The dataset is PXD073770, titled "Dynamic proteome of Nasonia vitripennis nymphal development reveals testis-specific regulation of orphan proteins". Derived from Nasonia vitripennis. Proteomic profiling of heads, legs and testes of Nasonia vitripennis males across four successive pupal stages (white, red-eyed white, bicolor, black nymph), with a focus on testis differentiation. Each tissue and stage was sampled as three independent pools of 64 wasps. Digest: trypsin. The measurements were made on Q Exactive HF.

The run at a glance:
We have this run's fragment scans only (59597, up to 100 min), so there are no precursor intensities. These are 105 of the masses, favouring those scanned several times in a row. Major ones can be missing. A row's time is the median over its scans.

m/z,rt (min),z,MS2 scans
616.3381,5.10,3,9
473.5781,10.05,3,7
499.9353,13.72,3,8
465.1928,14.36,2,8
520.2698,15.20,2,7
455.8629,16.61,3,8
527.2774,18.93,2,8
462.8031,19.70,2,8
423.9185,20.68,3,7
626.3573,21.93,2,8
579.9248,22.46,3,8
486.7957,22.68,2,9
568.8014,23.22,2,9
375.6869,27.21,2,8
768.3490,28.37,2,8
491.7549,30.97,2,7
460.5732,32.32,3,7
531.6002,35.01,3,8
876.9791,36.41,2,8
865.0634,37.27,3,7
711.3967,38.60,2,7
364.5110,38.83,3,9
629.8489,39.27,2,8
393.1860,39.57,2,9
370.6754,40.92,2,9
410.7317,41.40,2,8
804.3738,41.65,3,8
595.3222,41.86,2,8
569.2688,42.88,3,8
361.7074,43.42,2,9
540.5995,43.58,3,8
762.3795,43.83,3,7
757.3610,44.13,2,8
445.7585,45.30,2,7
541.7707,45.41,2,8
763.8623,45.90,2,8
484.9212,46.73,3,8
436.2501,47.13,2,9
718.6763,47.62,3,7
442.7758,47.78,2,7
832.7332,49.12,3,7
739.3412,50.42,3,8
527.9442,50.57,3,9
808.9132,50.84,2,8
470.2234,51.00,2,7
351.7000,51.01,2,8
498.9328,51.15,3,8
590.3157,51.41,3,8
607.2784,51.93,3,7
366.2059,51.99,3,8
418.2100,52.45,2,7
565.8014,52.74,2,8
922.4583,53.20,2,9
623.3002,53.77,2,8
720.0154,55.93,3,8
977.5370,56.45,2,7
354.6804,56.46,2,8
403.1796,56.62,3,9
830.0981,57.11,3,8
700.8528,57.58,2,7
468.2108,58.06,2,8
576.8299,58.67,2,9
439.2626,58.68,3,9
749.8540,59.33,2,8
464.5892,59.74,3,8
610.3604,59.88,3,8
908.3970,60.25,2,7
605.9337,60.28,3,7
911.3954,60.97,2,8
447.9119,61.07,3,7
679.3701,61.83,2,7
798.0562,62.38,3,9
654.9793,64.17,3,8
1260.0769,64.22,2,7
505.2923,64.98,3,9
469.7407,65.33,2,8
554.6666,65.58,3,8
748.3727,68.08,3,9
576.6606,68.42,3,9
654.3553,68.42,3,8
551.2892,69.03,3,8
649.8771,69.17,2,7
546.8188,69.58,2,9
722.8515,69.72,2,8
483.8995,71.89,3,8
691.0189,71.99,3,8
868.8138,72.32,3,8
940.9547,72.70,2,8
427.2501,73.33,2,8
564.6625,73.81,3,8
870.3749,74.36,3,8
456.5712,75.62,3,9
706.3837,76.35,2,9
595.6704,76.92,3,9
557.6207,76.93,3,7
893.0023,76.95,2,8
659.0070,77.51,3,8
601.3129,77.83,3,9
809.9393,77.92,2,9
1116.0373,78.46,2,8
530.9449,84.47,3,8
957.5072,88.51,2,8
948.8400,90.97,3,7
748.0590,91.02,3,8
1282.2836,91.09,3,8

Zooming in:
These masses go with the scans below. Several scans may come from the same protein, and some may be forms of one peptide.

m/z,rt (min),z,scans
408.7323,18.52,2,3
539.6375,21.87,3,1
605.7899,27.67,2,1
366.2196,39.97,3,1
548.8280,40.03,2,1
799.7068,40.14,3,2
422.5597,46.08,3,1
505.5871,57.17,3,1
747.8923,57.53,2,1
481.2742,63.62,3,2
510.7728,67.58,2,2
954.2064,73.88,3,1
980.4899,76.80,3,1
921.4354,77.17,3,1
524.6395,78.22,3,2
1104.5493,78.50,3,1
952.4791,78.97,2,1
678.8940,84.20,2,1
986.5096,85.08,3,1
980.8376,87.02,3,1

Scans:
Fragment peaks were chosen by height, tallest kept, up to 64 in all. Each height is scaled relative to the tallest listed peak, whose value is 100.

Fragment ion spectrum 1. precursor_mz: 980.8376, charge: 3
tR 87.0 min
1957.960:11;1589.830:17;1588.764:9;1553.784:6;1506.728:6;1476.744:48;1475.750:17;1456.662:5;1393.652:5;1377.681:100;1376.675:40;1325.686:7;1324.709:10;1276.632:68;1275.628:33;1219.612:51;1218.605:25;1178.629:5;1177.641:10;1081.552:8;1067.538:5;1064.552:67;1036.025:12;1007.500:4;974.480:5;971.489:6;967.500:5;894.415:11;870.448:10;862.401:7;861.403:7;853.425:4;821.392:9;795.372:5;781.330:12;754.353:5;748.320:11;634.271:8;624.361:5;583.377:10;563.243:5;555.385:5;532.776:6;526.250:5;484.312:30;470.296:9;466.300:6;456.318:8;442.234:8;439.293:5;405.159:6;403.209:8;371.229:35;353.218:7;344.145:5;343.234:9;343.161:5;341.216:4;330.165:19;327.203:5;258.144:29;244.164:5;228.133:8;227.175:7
Peptide: SIEVDLNVLPFC(+57.02)TQFIPMEVINHPK - 0.90
Protein: 10-formyltetrahydrofolate dehydrogenase (100119020, A0A7M7G7T3)
Interpreted peaks:
244.16 y2
967.50 y8
1064.55 y9
532.78 y9++
1177.64 y10
1324.71 y11
1957.96 y16
1036.03 y17++
330.17 b3
870.45 b8
526.25 b5-H2O
754.35 b7-NH3
853.43 b8-NH3

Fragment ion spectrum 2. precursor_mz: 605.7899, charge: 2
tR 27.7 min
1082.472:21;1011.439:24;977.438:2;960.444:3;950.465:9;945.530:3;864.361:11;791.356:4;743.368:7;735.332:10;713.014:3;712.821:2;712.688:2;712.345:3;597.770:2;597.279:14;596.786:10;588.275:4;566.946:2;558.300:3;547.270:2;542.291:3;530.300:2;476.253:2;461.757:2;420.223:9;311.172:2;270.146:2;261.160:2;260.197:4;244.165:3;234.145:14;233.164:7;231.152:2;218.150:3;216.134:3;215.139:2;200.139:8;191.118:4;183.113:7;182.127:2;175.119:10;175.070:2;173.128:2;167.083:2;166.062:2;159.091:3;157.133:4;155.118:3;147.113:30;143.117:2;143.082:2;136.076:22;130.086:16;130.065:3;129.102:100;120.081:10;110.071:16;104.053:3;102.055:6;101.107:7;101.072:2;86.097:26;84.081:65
Peptide: KAFEEGEWSK - 0.99
Protein: 10-formyltetrahydrofolate dehydrogenase (100119020, A0A7M7G7T3)
Interpreted peaks:
147.11 y1
234.15 y2
420.22 y3
735.33 y6
864.36 y7
1011.44 y8
1082.47 y9
200.14 b2
476.25 b4
791.36 b7
977.44 b8
129.10 y1-H2O
130.09 y1-NH3
216.13 y2-H2O
182.13 b2-H2O
183.11 b2-NH3
101.11 a1
596.79 precursor-H2O++
597.28 precursor-NH3++
84.08 immonium K-NH3
102.06 immonium E
120.08 immonium F
159.09 immonium W

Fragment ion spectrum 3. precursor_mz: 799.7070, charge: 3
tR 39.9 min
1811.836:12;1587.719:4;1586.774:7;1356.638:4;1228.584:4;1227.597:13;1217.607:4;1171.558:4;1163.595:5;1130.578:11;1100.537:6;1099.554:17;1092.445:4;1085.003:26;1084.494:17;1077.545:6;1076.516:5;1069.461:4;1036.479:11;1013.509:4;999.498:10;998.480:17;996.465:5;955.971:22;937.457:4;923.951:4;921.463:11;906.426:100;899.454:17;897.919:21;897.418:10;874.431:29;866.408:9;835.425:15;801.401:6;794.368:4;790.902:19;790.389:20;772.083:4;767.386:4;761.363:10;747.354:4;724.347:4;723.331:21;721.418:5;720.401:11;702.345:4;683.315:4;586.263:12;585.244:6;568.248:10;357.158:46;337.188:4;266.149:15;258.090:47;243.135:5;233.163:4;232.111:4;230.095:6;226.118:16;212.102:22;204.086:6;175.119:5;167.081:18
Peptide: GTAPC(+57.02)VPQTEEGATYDAM(+15.99)LNKK - 0.90
Protein: 10-formyltetrahydrofolate dehydrogenase (100119020, A0A7M7G7T3)
Interpreted peaks:
720.40 y6
835.43 y7
998.48 y8
1099.55 y9
1227.60 y11
1356.64 y12
1811.84 y16
906.43 y16++
955.97 y17++
1084.49 y19++
723.33 y19+++
586.26 b6
683.32 b7
1163.60 y11-CH4SO
897.42 y16-H2O++
897.92 y16-NH3++
212.10 b3-H2O
568.25 b6-H2O
357.16 internal PC(+57.02)V
585.24 internal PQTEE
1085.00 y19++ isotope

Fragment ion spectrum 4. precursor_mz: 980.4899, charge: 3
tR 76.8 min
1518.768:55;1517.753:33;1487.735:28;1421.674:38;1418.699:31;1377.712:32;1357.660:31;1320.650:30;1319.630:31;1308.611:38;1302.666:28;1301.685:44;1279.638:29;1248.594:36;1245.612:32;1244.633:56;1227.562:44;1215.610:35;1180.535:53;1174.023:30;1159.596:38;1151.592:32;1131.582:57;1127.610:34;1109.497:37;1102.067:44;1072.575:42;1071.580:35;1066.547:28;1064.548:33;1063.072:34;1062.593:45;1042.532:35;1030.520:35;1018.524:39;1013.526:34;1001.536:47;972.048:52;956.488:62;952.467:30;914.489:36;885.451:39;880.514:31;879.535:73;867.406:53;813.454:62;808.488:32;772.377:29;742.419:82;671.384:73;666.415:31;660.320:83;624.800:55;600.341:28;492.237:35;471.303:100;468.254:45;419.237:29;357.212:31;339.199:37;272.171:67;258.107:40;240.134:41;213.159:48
Peptide: RGASASQNIAYEAVVLQANNM(+15.99)DLSFPR selected as M+1 - 0.90
Protein: 10-formyltetrahydrofolate dehydrogenase (100119020, A0A7M7G7T3)
Interpreted peaks:
272.17 y2
419.24 y3
1109.50 y9
1180.54 y10
1308.61 y11
1421.67 y12
772.38 b8
885.45 b9
956.49 b10
1248.59 b12
624.80 b12++
1319.63 b13
660.32 b13++
1418.70 b14
1517.75 b15
1518.77 b15 isotope

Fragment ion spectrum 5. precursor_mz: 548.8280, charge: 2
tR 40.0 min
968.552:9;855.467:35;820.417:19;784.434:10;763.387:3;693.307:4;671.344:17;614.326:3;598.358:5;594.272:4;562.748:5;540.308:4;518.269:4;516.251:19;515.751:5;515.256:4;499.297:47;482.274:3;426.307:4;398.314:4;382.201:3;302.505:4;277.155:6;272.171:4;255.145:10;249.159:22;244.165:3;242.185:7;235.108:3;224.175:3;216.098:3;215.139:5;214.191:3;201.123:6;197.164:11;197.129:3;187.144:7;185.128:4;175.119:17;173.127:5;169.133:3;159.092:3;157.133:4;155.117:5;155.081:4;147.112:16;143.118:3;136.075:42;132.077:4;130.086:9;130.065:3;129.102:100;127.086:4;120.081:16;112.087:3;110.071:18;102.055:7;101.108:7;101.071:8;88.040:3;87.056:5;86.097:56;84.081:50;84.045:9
Peptide: KIAIGDPLNR - 0.99
Protein: 10-formyltetrahydrofolate dehydrogenase (100119020, A0A7M7G7T3)
Interpreted peaks:
175.12 y1
499.30 y4
614.33 y5
671.34 y6
784.43 y7
855.47 y8
968.55 y9
242.19 b2
426.31 b4
598.36 b6
482.27 y4-NH3
224.18 b2-H2O
101.11 a1
214.19 a2
398.31 a4
540.31 precursor-NH3++
84.08 immonium K-NH3
86.10 immonium L/I
87.06 immonium N
88.04 immonium D
112.09 immonium R-NH3

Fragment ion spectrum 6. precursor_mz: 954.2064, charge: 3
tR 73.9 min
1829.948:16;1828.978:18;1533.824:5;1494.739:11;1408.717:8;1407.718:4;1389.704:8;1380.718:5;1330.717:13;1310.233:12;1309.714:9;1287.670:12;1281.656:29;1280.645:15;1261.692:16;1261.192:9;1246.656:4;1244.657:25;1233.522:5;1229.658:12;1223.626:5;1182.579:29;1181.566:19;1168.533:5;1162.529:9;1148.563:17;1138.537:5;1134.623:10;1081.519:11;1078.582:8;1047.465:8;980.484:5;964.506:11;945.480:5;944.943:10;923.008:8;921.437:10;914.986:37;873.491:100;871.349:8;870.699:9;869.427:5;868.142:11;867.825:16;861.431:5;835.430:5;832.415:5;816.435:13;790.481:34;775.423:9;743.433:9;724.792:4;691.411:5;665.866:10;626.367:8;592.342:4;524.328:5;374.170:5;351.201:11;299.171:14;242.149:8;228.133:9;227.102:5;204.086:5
Peptide: AGIPPGVINIVPGSGSITGNAIVNHHLVR selected as M+1 - 0.90
Protein: 10-formyltetrahydrofolate dehydrogenase (100119020, A0A7M7G7T3)
Interpreted peaks:
524.33 y4
775.42 y6
1229.66 y11
1330.72 y12
665.87 y12++
1828.98 y18
914.99 y18++
964.51 y19++
1134.62 y22++
1261.19 y25++
1309.71 y26++
242.15 b3
592.34 b7
1261.69 y25++ isotope

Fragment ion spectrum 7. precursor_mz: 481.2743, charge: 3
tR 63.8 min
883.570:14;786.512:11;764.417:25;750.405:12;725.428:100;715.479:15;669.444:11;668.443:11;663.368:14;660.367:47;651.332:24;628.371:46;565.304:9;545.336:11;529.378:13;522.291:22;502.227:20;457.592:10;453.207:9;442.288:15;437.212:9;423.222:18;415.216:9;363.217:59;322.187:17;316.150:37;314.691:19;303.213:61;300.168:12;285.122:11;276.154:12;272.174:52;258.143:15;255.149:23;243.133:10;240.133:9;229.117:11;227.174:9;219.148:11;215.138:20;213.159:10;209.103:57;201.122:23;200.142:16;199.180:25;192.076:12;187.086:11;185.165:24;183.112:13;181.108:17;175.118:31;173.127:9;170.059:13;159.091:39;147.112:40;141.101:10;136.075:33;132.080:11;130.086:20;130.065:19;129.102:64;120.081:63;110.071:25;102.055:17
Peptide: AHLDKLLEFVEK - 0.99
Protein: 10-formyltetrahydrofolate dehydrogenase (100119020, A0A7M7G7T3)
Interpreted peaks:
147.11 y1
276.15 y2
522.29 y4
651.33 y5
764.42 y6
457.59 y11+++
209.10 b2
322.19 b3
437.21 b4
565.30 b5
129.10 y1-H2O
130.09 y1-NH3
258.14 y2-H2O
181.11 a2
102.06 immonium E
110.07 immonium H
120.08 immonium F

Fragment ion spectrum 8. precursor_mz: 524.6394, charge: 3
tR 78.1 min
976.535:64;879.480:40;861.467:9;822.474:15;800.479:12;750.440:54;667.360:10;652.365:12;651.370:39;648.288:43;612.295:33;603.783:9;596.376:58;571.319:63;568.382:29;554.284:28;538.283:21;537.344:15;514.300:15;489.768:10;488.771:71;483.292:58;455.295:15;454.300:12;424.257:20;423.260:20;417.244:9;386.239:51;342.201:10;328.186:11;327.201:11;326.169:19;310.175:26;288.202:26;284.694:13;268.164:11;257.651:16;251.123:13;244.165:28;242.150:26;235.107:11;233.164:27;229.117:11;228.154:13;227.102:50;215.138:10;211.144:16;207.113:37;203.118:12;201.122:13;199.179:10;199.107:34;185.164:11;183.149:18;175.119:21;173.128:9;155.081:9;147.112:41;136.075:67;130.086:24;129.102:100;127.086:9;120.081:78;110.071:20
Peptide: SKGLPLPEVLDLYK - 0.99
Protein: 10-formyltetrahydrofolate dehydrogenase (100119020, A0A7M7G7T3)
Interpreted peaks:
147.11 y1
310.18 y2
423.26 y3
538.28 y4
651.37 y5
750.44 y6
879.48 y7
976.54 y8
488.77 y8++
386.24 b4
483.29 b5
242.15 b5++
596.38 b6
822.47 b8
129.10 y1-H2O
130.09 y1-NH3
861.47 y7-H2O
199.11 b2-NH3
455.30 a5
568.38 a6
183.15 internal LP-CO
201.12 internal EV-CO
211.14 internal LP
227.10 internal PE
229.12 internal EV
268.16 internal GLP
326.17 internal PEV
328.19 internal VLD
342.20 internal EVL
554.28 internal PEVLD
136.08 immonium Y

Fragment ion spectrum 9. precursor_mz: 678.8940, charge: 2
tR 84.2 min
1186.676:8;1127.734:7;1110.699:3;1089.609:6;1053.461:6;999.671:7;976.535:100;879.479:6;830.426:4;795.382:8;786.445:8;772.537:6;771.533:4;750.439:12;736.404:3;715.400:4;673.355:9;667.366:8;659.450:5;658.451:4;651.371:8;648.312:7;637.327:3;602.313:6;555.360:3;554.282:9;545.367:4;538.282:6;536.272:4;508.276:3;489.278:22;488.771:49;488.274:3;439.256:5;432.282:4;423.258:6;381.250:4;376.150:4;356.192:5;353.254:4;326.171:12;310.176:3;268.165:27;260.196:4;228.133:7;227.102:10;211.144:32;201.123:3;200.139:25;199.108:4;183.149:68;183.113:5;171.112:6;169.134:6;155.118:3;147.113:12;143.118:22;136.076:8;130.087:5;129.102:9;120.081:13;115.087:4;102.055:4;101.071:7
Compared with scan 8, the neutral mass is about 215.12 Da lighter. Shared peaks include that scan's y2, y3, y4, y5, y6, y7, y8 and y8++. Shifted by that mass: that scan's b4 to 171.11 (b2 here), b5 to 268.17 (b3 here), b6 to 381.25 (b4 here).
Peptide: GLPLPEVLDLYK - 0.99
Protein: 10-formyltetrahydrofolate dehydrogenase (100119020, A0A7M7G7T3)
Interpreted peaks:
147.11 y1
310.18 y2
423.26 y3
538.28 y4
651.37 y5
750.44 y6
879.48 y7
976.54 y8
488.77 y8++
1089.61 y9
1186.68 y10
171.11 b2
268.17 b3
381.25 b4
129.10 y1-H2O
130.09 y1-NH3
143.12 a2
353.25 a4
199.11 internal PE-CO
227.10 internal PE
439.26 internal LPEV
554.28 internal PEVLD
667.37 internal PEVLDL
102.06 immonium E
136.08 immonium Y
Probable second peptide in the scan: IPDYIIAPVEEFC(+57.02)NNIK, 3+, precursor 679.01. Ions: b2 211.14, y2 260.20, b3 326.17, b5 602.31, y5 648.31, b6 715.40, y6 795.38, y8 1053.46

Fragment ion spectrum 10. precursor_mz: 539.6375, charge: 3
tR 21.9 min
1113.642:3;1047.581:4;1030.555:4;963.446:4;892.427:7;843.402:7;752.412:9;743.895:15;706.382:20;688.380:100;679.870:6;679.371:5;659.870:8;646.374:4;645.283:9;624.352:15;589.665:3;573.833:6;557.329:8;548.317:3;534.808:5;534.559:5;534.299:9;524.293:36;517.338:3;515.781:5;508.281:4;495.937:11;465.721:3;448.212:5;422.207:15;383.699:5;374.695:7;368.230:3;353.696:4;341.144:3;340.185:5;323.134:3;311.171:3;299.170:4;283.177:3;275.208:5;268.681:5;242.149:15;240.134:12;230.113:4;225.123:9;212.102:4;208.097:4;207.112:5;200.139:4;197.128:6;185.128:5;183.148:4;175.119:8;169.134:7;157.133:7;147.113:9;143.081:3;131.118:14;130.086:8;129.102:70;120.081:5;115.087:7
Peptide: IQGATVPISHARPNR - 0.98
Protein: 10-formyltetrahydrofolate dehydrogenase (100119020, A0A7M7G7T3)
Interpreted peaks:
175.12 y1
1047.58 y9
524.29 y9++
573.83 y10++
624.35 y11++
659.87 y12++
688.38 y13++
752.41 y14++
242.15 b2
299.17 b3
1030.56 y9-NH3
515.78 y9-NH3++
679.37 y13-H2O++
679.87 y13-NH3++
743.90 y14-NH3++
225.12 b2-NH3
169.13 internal VP-CO
197.13 internal VP
212.10 internal PN
230.11 internal GAT

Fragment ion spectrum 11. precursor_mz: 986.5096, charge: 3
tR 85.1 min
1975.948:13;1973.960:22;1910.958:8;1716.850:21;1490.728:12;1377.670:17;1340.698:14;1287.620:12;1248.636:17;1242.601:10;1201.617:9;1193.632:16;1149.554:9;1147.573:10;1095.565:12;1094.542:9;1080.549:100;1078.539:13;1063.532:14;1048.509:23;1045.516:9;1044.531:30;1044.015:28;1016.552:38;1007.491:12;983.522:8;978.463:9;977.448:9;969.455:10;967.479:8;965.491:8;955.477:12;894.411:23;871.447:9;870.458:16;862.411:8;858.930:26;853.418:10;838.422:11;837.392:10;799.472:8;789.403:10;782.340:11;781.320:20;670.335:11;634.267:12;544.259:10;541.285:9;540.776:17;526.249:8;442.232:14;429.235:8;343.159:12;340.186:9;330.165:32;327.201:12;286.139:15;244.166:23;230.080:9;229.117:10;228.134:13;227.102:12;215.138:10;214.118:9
Peptide: SIEVDLNVLPFC(+57.02)TQFIPM(+15.99)EVINHPK selected as M+1 - 0.85
Protein: 10-formyltetrahydrofolate dehydrogenase (100119020, A0A7M7G7T3)
Interpreted peaks:
244.17 y2
1080.55 y9
540.78 y9++
1193.63 y10
1340.70 y11
1973.96 y16
1044.02 y17++
330.17 b3
429.24 b4
544.26 b5
870.46 b8
965.49 y8-H2O
1016.55 y9-CH4SO
1063.53 y9-NH3
526.25 b5-H2O
853.42 b8-NH3
327.20 internal LNV
343.16 internal DLN
442.23 internal VDLN
634.27 internal PFC(+57.02)TQ

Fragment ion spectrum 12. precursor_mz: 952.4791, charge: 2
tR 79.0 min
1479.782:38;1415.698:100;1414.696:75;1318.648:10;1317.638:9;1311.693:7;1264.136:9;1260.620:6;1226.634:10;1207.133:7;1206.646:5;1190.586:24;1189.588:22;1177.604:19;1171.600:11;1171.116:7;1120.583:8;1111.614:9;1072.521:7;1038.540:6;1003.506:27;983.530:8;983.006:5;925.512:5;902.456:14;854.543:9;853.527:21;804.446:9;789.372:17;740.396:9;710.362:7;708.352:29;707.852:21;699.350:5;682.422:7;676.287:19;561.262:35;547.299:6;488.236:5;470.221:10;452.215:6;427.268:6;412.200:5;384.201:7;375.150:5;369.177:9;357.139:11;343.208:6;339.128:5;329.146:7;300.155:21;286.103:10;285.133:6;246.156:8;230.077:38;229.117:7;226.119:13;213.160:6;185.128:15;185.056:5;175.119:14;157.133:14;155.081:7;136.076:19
Peptide: ALDSTPGAWTLIDGEEAR selected as M+2 - 0.90
Protein: 10-formyltetrahydrofolate dehydrogenase (100119020, A0A7M7G7T3)
Interpreted peaks:
175.12 y1
246.16 y2
561.26 y5
676.29 y6
789.37 y7
902.46 y8
1003.51 y9
1189.59 y10
1260.62 y11
1317.64 y12
1414.70 y13
707.85 y13++
185.13 b2
300.16 b3
488.24 b5
1226.63 b12
369.18 b4-H2O
470.22 b5-H2O
157.13 a2
226.12 internal PGA
412.20 internal PGAW
708.35 y13++ isotope
1190.59 y10 isotope
1318.65 y12 isotope
1415.70 y13 isotope

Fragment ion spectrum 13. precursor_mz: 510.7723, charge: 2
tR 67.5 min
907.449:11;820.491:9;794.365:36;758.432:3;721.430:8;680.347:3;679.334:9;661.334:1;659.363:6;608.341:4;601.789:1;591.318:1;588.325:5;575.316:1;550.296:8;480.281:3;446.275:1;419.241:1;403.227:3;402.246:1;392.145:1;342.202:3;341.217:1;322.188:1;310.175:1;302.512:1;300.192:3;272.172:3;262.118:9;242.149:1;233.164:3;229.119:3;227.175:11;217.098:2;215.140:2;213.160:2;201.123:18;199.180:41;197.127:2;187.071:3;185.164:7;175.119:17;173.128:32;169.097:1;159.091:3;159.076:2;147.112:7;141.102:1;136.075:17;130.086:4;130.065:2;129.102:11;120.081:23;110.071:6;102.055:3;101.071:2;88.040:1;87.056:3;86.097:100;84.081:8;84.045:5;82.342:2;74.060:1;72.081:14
Peptide: ILDEFLDR - 0.99
Protein: 10-formyltetrahydrofolate dehydrogenase (100119020, A0A7M7G7T3)
Interpreted peaks:
175.12 y1
403.23 y3
550.30 y4
679.33 y5
794.37 y6
907.45 y7
227.18 b2
342.20 b3
661.33 y5-H2O
199.18 a2
229.12 internal LD
392.15 internal DEF
84.05 immonium E-H2O
86.10 immonium L/I
88.04 immonium D
102.06 immonium E
120.08 immonium F
Probable second peptide in the scan: SLVIQFSVK, 2+, precursor 510.81. Ions: y1 147.11, b2 201.12, b3 300.19, y4 480.28, y5 608.34, y7 820.49

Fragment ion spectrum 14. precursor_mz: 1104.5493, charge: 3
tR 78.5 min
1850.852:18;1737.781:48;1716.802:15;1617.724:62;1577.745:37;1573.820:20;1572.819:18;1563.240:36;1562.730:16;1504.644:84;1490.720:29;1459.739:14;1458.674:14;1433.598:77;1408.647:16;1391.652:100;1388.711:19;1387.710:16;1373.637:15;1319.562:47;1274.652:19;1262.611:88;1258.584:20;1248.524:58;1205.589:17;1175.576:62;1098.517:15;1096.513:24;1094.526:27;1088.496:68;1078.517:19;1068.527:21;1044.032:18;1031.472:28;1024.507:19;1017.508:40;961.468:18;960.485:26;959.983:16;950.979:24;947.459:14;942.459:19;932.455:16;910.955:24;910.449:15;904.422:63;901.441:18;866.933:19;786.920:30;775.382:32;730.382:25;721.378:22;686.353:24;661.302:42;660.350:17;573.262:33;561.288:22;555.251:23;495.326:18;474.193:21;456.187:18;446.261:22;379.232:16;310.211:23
Peptide: GKPIVSVNPHDESVIC(+57.02)SVESASIEDVDEAVK selected as M+2 - 0.99
Protein: 10-formyltetrahydrofolate dehydrogenase (100119020, A0A7M7G7T3)
Interpreted peaks:
446.26 y4
561.29 y5
660.35 y6
775.38 y7
904.42 y8
1017.51 y9
1175.58 y11
1262.61 y12
1391.65 y13
1490.72 y14
1577.75 y15
1737.78 y16
1850.85 y17
1562.73 y29++
495.33 b5
1459.74 b14
730.38 b14++
1572.82 b15
786.92 b15++
866.93 b16++
910.45 b17++
959.98 b18++
1024.51 b19++
1373.64 y13-H2O
379.23 b4-NH3
721.38 b14-H2O++
901.44 b17-H2O++
950.98 b18-H2O++
1094.53 b21-H2O++
310.21 internal PIV
910.96 b17++ isotope
960.49 b18++ isotope
1563.24 y29++ isotope
1573.82 b15 isotope

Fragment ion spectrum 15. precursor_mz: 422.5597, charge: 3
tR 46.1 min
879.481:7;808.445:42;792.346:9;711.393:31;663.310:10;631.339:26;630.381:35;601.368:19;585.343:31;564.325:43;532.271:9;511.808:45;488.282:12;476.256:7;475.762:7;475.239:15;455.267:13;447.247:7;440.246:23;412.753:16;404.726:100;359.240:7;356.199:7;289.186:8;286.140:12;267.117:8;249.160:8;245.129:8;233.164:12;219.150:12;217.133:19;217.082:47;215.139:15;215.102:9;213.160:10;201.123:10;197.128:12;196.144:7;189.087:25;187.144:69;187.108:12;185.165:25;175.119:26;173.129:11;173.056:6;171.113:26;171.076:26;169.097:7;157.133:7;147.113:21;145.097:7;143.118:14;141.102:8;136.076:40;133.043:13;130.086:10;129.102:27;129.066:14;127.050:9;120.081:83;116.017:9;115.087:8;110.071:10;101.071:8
Peptide: TDVAAPFGGFKR - 0.99
Protein: 10-formyltetrahydrofolate dehydrogenase (100119020, A0A7M7G7T3)
Interpreted peaks:
175.12 y1
564.33 y5
711.39 y6
356.20 y6++
808.45 y7
404.73 y7++
879.48 y8
440.25 y8++
475.76 y9++
217.08 b2
217.13 y3-NH3++
189.09 a2
286.14 internal DVA
120.08 immonium F

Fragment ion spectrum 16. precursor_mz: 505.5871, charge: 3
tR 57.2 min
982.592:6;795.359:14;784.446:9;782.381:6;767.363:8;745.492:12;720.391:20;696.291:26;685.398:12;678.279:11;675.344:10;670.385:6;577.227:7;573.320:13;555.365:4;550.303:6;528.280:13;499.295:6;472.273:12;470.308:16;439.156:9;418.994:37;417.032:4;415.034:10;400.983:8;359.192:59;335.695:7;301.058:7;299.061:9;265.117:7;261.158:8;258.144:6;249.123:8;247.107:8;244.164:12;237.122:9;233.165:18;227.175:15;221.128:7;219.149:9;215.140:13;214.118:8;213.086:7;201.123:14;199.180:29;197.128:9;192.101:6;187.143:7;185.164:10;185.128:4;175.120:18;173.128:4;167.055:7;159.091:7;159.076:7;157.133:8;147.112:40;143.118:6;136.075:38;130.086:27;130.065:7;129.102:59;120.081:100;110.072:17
Peptide: DGHEVTGVFTIPDK - 0.99
Protein: 10-formyltetrahydrofolate dehydrogenase (100119020, A0A7M7G7T3)
Interpreted peaks:
147.11 y1
359.19 y3
472.27 y4
573.32 y5
720.39 y6
439.16 b4
696.29 b7
795.36 b8
129.10 y1-H2O
130.09 y1-NH3
678.28 b7-H2O
767.36 a8
258.14 internal VTG
110.07 immonium H
120.08 immonium F

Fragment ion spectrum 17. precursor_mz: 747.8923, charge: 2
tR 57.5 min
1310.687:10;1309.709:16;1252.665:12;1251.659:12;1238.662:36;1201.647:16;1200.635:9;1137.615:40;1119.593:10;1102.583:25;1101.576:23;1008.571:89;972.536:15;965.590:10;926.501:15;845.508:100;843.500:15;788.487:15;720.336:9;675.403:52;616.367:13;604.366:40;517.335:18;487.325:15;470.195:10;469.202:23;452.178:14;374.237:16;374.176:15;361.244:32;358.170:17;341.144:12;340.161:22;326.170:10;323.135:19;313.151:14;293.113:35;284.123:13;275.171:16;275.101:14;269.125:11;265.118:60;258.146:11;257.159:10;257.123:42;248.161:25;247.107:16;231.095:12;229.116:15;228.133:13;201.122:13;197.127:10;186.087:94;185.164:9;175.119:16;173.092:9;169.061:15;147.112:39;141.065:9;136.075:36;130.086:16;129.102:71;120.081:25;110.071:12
Peptide: ANATEYGLASGVLTK - 0.99
Protein: 10-formyltetrahydrofolate dehydrogenase (100119020, A0A7M7G7T3)
Interpreted peaks:
147.11 y1
248.16 y2
361.24 y3
517.34 y5
604.37 y6
675.40 y7
788.49 y8
845.51 y9
1008.57 y10
1137.62 y11
1238.66 y12
1309.71 y13
186.09 b2
257.12 b3
358.17 b4
129.10 y1-H2O
130.09 y1-NH3
169.06 b2-NH3
340.16 b4-H2O
341.14 b4-NH3
469.20 b5-H2O
173.09 internal AT
231.10 internal TE
265.12 internal EY-CO
275.10 internal EY-H2O
293.11 internal EY
136.08 immonium Y

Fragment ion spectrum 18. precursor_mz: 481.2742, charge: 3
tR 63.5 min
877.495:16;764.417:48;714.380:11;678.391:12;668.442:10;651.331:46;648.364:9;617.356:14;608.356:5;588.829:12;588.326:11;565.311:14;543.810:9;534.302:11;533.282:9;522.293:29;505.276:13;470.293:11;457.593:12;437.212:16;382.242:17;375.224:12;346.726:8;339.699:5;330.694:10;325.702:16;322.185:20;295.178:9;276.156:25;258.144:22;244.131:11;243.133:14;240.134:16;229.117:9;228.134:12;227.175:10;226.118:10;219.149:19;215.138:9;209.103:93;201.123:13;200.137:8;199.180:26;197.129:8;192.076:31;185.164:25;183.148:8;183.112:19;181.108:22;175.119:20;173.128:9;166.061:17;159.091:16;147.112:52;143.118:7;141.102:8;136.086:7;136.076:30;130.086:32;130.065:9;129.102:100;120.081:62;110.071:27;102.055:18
Same precursor as scan 7 and at about the same time. Shared peaks include scan 7's b4, b5, y1, y2, y4, y5, y6 and y11+++.
Peptide: AHLDKLLEFVEK - 0.99
Protein: 10-formyltetrahydrofolate dehydrogenase (100119020, A0A7M7G7T3)
Interpreted peaks:
147.11 y1
276.16 y2
375.22 y3
522.29 y4
651.33 y5
764.42 y6
877.50 y7
617.36 y10++
457.59 y11+++
209.10 b2
322.19 b3
437.21 b4
565.31 b5
678.39 b6
339.70 b6++
534.30 b9++
648.36 b11++
129.10 y1-H2O
130.09 y1-NH3
258.14 y2-H2O
608.36 y10-H2O++
330.69 b6-H2O++
181.11 a2
199.18 internal LL-CO
201.12 internal LD-CO
215.14 internal LE-CO
227.18 internal LL
229.12 internal LD
243.13 internal LE
244.13 internal DK
470.29 internal LDKL
102.06 immonium E
110.07 immonium H
120.08 immonium F

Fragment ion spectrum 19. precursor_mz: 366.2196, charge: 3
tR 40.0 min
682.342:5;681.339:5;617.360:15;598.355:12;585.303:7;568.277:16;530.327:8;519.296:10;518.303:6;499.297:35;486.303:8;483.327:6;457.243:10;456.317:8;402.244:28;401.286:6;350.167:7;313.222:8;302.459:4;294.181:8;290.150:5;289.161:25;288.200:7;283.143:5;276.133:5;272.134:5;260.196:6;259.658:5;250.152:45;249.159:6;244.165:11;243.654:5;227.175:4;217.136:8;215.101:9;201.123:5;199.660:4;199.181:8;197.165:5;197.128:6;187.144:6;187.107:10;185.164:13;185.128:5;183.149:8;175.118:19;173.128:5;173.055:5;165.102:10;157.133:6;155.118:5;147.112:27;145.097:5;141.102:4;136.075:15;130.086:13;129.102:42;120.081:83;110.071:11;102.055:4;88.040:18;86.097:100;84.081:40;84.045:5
Same neutral mass as scan 5, in a different charge state and at about the same time. The peaks in common include that scan's b6, y1 and y4.
Peptide: KIAIGDPLNR - 0.99
Protein: 10-formyltetrahydrofolate dehydrogenase (100119020, A0A7M7G7T3)
Interpreted peaks:
175.12 y1
289.16 y2
402.24 y3
499.30 y4
250.15 y4++
313.22 b3
483.33 b5
598.36 b6
272.13 y2-NH3
84.08 immonium K-NH3
86.10 immonium L/I
88.04 immonium D

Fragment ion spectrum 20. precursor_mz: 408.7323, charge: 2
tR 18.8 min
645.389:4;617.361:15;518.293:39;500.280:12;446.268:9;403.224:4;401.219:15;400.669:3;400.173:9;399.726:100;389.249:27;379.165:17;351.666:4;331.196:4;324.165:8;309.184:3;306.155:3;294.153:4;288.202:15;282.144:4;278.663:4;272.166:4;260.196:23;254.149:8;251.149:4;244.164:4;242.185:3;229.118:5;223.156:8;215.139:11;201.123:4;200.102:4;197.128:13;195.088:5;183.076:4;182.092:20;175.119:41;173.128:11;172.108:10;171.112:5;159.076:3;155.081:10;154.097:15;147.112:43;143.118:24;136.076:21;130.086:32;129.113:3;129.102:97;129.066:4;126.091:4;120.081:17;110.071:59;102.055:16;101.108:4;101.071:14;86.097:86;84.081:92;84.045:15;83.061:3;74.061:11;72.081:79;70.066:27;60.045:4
Peptide: QAVETIR - 0.99
Protein: 10-formyltetrahydrofolate dehydrogenase (100119020, A0A7M7G7T3)
Interpreted peaks:
175.12 y1
288.20 y2
389.25 y3
518.29 y4
617.36 y5
309.18 y5++
200.10 b2
500.28 y4-H2O
182.09 b2-H2O
183.08 b2-NH3
282.14 b3-NH3
101.07 a1
172.11 a2
399.73 precursor-H2O++
143.12 internal AV-CO
171.11 internal AV
197.13 internal TI-H2O
201.12 internal VE-CO
215.14 internal TI
229.12 internal VE
72.08 immonium V
74.06 immonium T
84.05 immonium E-H2O
86.10 immonium L/I
102.06 immonium E
129.11 immonium R

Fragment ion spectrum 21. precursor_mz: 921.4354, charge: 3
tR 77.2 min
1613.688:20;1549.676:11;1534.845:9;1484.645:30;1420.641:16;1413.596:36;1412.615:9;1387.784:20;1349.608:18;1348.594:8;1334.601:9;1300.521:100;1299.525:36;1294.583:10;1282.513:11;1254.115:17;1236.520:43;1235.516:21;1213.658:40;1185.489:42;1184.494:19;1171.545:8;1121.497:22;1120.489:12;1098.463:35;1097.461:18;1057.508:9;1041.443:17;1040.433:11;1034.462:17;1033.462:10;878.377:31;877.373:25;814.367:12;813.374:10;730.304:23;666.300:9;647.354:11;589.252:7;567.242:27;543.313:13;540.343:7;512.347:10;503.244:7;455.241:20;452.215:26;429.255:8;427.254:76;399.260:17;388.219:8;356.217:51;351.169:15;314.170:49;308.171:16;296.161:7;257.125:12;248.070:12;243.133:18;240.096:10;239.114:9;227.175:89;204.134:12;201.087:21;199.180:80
Peptide: SC(+57.02)PVKPNDTLDSLYNGFM(+15.99)YPEGIK selected as M+1 - 0.60
Protein: 10-formyltetrahydrofolate dehydrogenase (100119020, A0A7M7G7T3), if the peptide is right
Interpreted peaks:
543.31 y5
1057.51 y9
1171.55 y10
1334.60 y11
248.07 b2

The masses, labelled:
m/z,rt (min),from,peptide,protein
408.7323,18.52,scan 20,QAVETIR,10-formyltetrahydrofolate dehydrogenase (A0A7M7G7T3)
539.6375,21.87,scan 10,IQGATVPISHARPNR,10-formyltetrahydrofolate dehydrogenase (A0A7M7G7T3)
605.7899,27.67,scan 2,KAFEEGEWSK,10-formyltetrahydrofolate dehydrogenase (A0A7M7G7T3)
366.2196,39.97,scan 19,KIAIGDPLNR,10-formyltetrahydrofolate dehydrogenase (A0A7M7G7T3)
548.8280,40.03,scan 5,KIAIGDPLNR,10-formyltetrahydrofolate dehydrogenase (A0A7M7G7T3)
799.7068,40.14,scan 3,GTAPC(+57.02)VPQTEEGATYDAM(+15.99)LNKK,10-formyltetrahydrofolate dehydrogenase (A0A7M7G7T3)
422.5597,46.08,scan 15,TDVAAPFGGFKR,10-formyltetrahydrofolate dehydrogenase (A0A7M7G7T3)
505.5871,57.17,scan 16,DGHEVTGVFTIPDK,10-formyltetrahydrofolate dehydrogenase (A0A7M7G7T3)
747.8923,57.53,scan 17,ANATEYGLASGVLTK,10-formyltetrahydrofolate dehydrogenase (A0A7M7G7T3)
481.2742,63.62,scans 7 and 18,AHLDKLLEFVEK,10-formyltetrahydrofolate dehydrogenase (A0A7M7G7T3)
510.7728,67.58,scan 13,ILDEFLDR,10-formyltetrahydrofolate dehydrogenase (A0A7M7G7T3)
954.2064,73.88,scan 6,AGIPPGVINIVPGSGSITGNAIVNHHLVR selected as M+1,10-formyltetrahydrofolate dehydrogenase (A0A7M7G7T3)
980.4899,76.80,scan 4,RGASASQNIAYEAVVLQANNM(+15.99)DLSFPR selected as M+1,10-formyltetrahydrofolate dehydrogenase (A0A7M7G7T3)
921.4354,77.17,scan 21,SC(+57.02)PVKPNDTLDSLYNGFM(+15.99)YPEGIK selected as M+1 (uncertain),"10-formyltetrahydrofolate dehydrogenase (A0A7M7G7T3), if the peptide is right"
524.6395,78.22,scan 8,SKGLPLPEVLDLYK,10-formyltetrahydrofolate dehydrogenase (A0A7M7G7T3)
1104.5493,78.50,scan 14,GKPIVSVNPHDESVIC(+57.02)SVESASIEDVDEAVK selected as M+2,10-formyltetrahydrofolate dehydrogenase (A0A7M7G7T3)
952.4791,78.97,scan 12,ALDSTPGAWTLIDGEEAR selected as M+2,10-formyltetrahydrofolate dehydrogenase (A0A7M7G7T3)
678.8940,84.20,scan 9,GLPLPEVLDLYK,10-formyltetrahydrofolate dehydrogenase (A0A7M7G7T3)
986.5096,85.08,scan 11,SIEVDLNVLPFC(+57.02)TQFIPM(+15.99)EVINHPK selected as M+1,10-formyltetrahydrofolate dehydrogenase (A0A7M7G7T3)
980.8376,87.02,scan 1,SIEVDLNVLPFC(+57.02)TQFIPMEVINHPK,10-formyltetrahydrofolate dehydrogenase (A0A7M7G7T3)

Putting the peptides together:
- Scans 1, 2, 3, 4, 5, 6, 7, 8, 9, 10, 11, 12, 13, 14, 15, 16, 17, 18, 19 and 20: 17 peptides of 10-formyltetrahydrofolate dehydrogenase (100119020, A0A7M7G7T3). These scans cover residues 25-38, 64-102, 189-210, 231-248, 326-332, 397-423, 436-466, 470-479, 540-554, 616-644, 719-726, 733-742, 753-764, 827-841 and 866-877 of its 902 residues. Scan 21 may belong here too.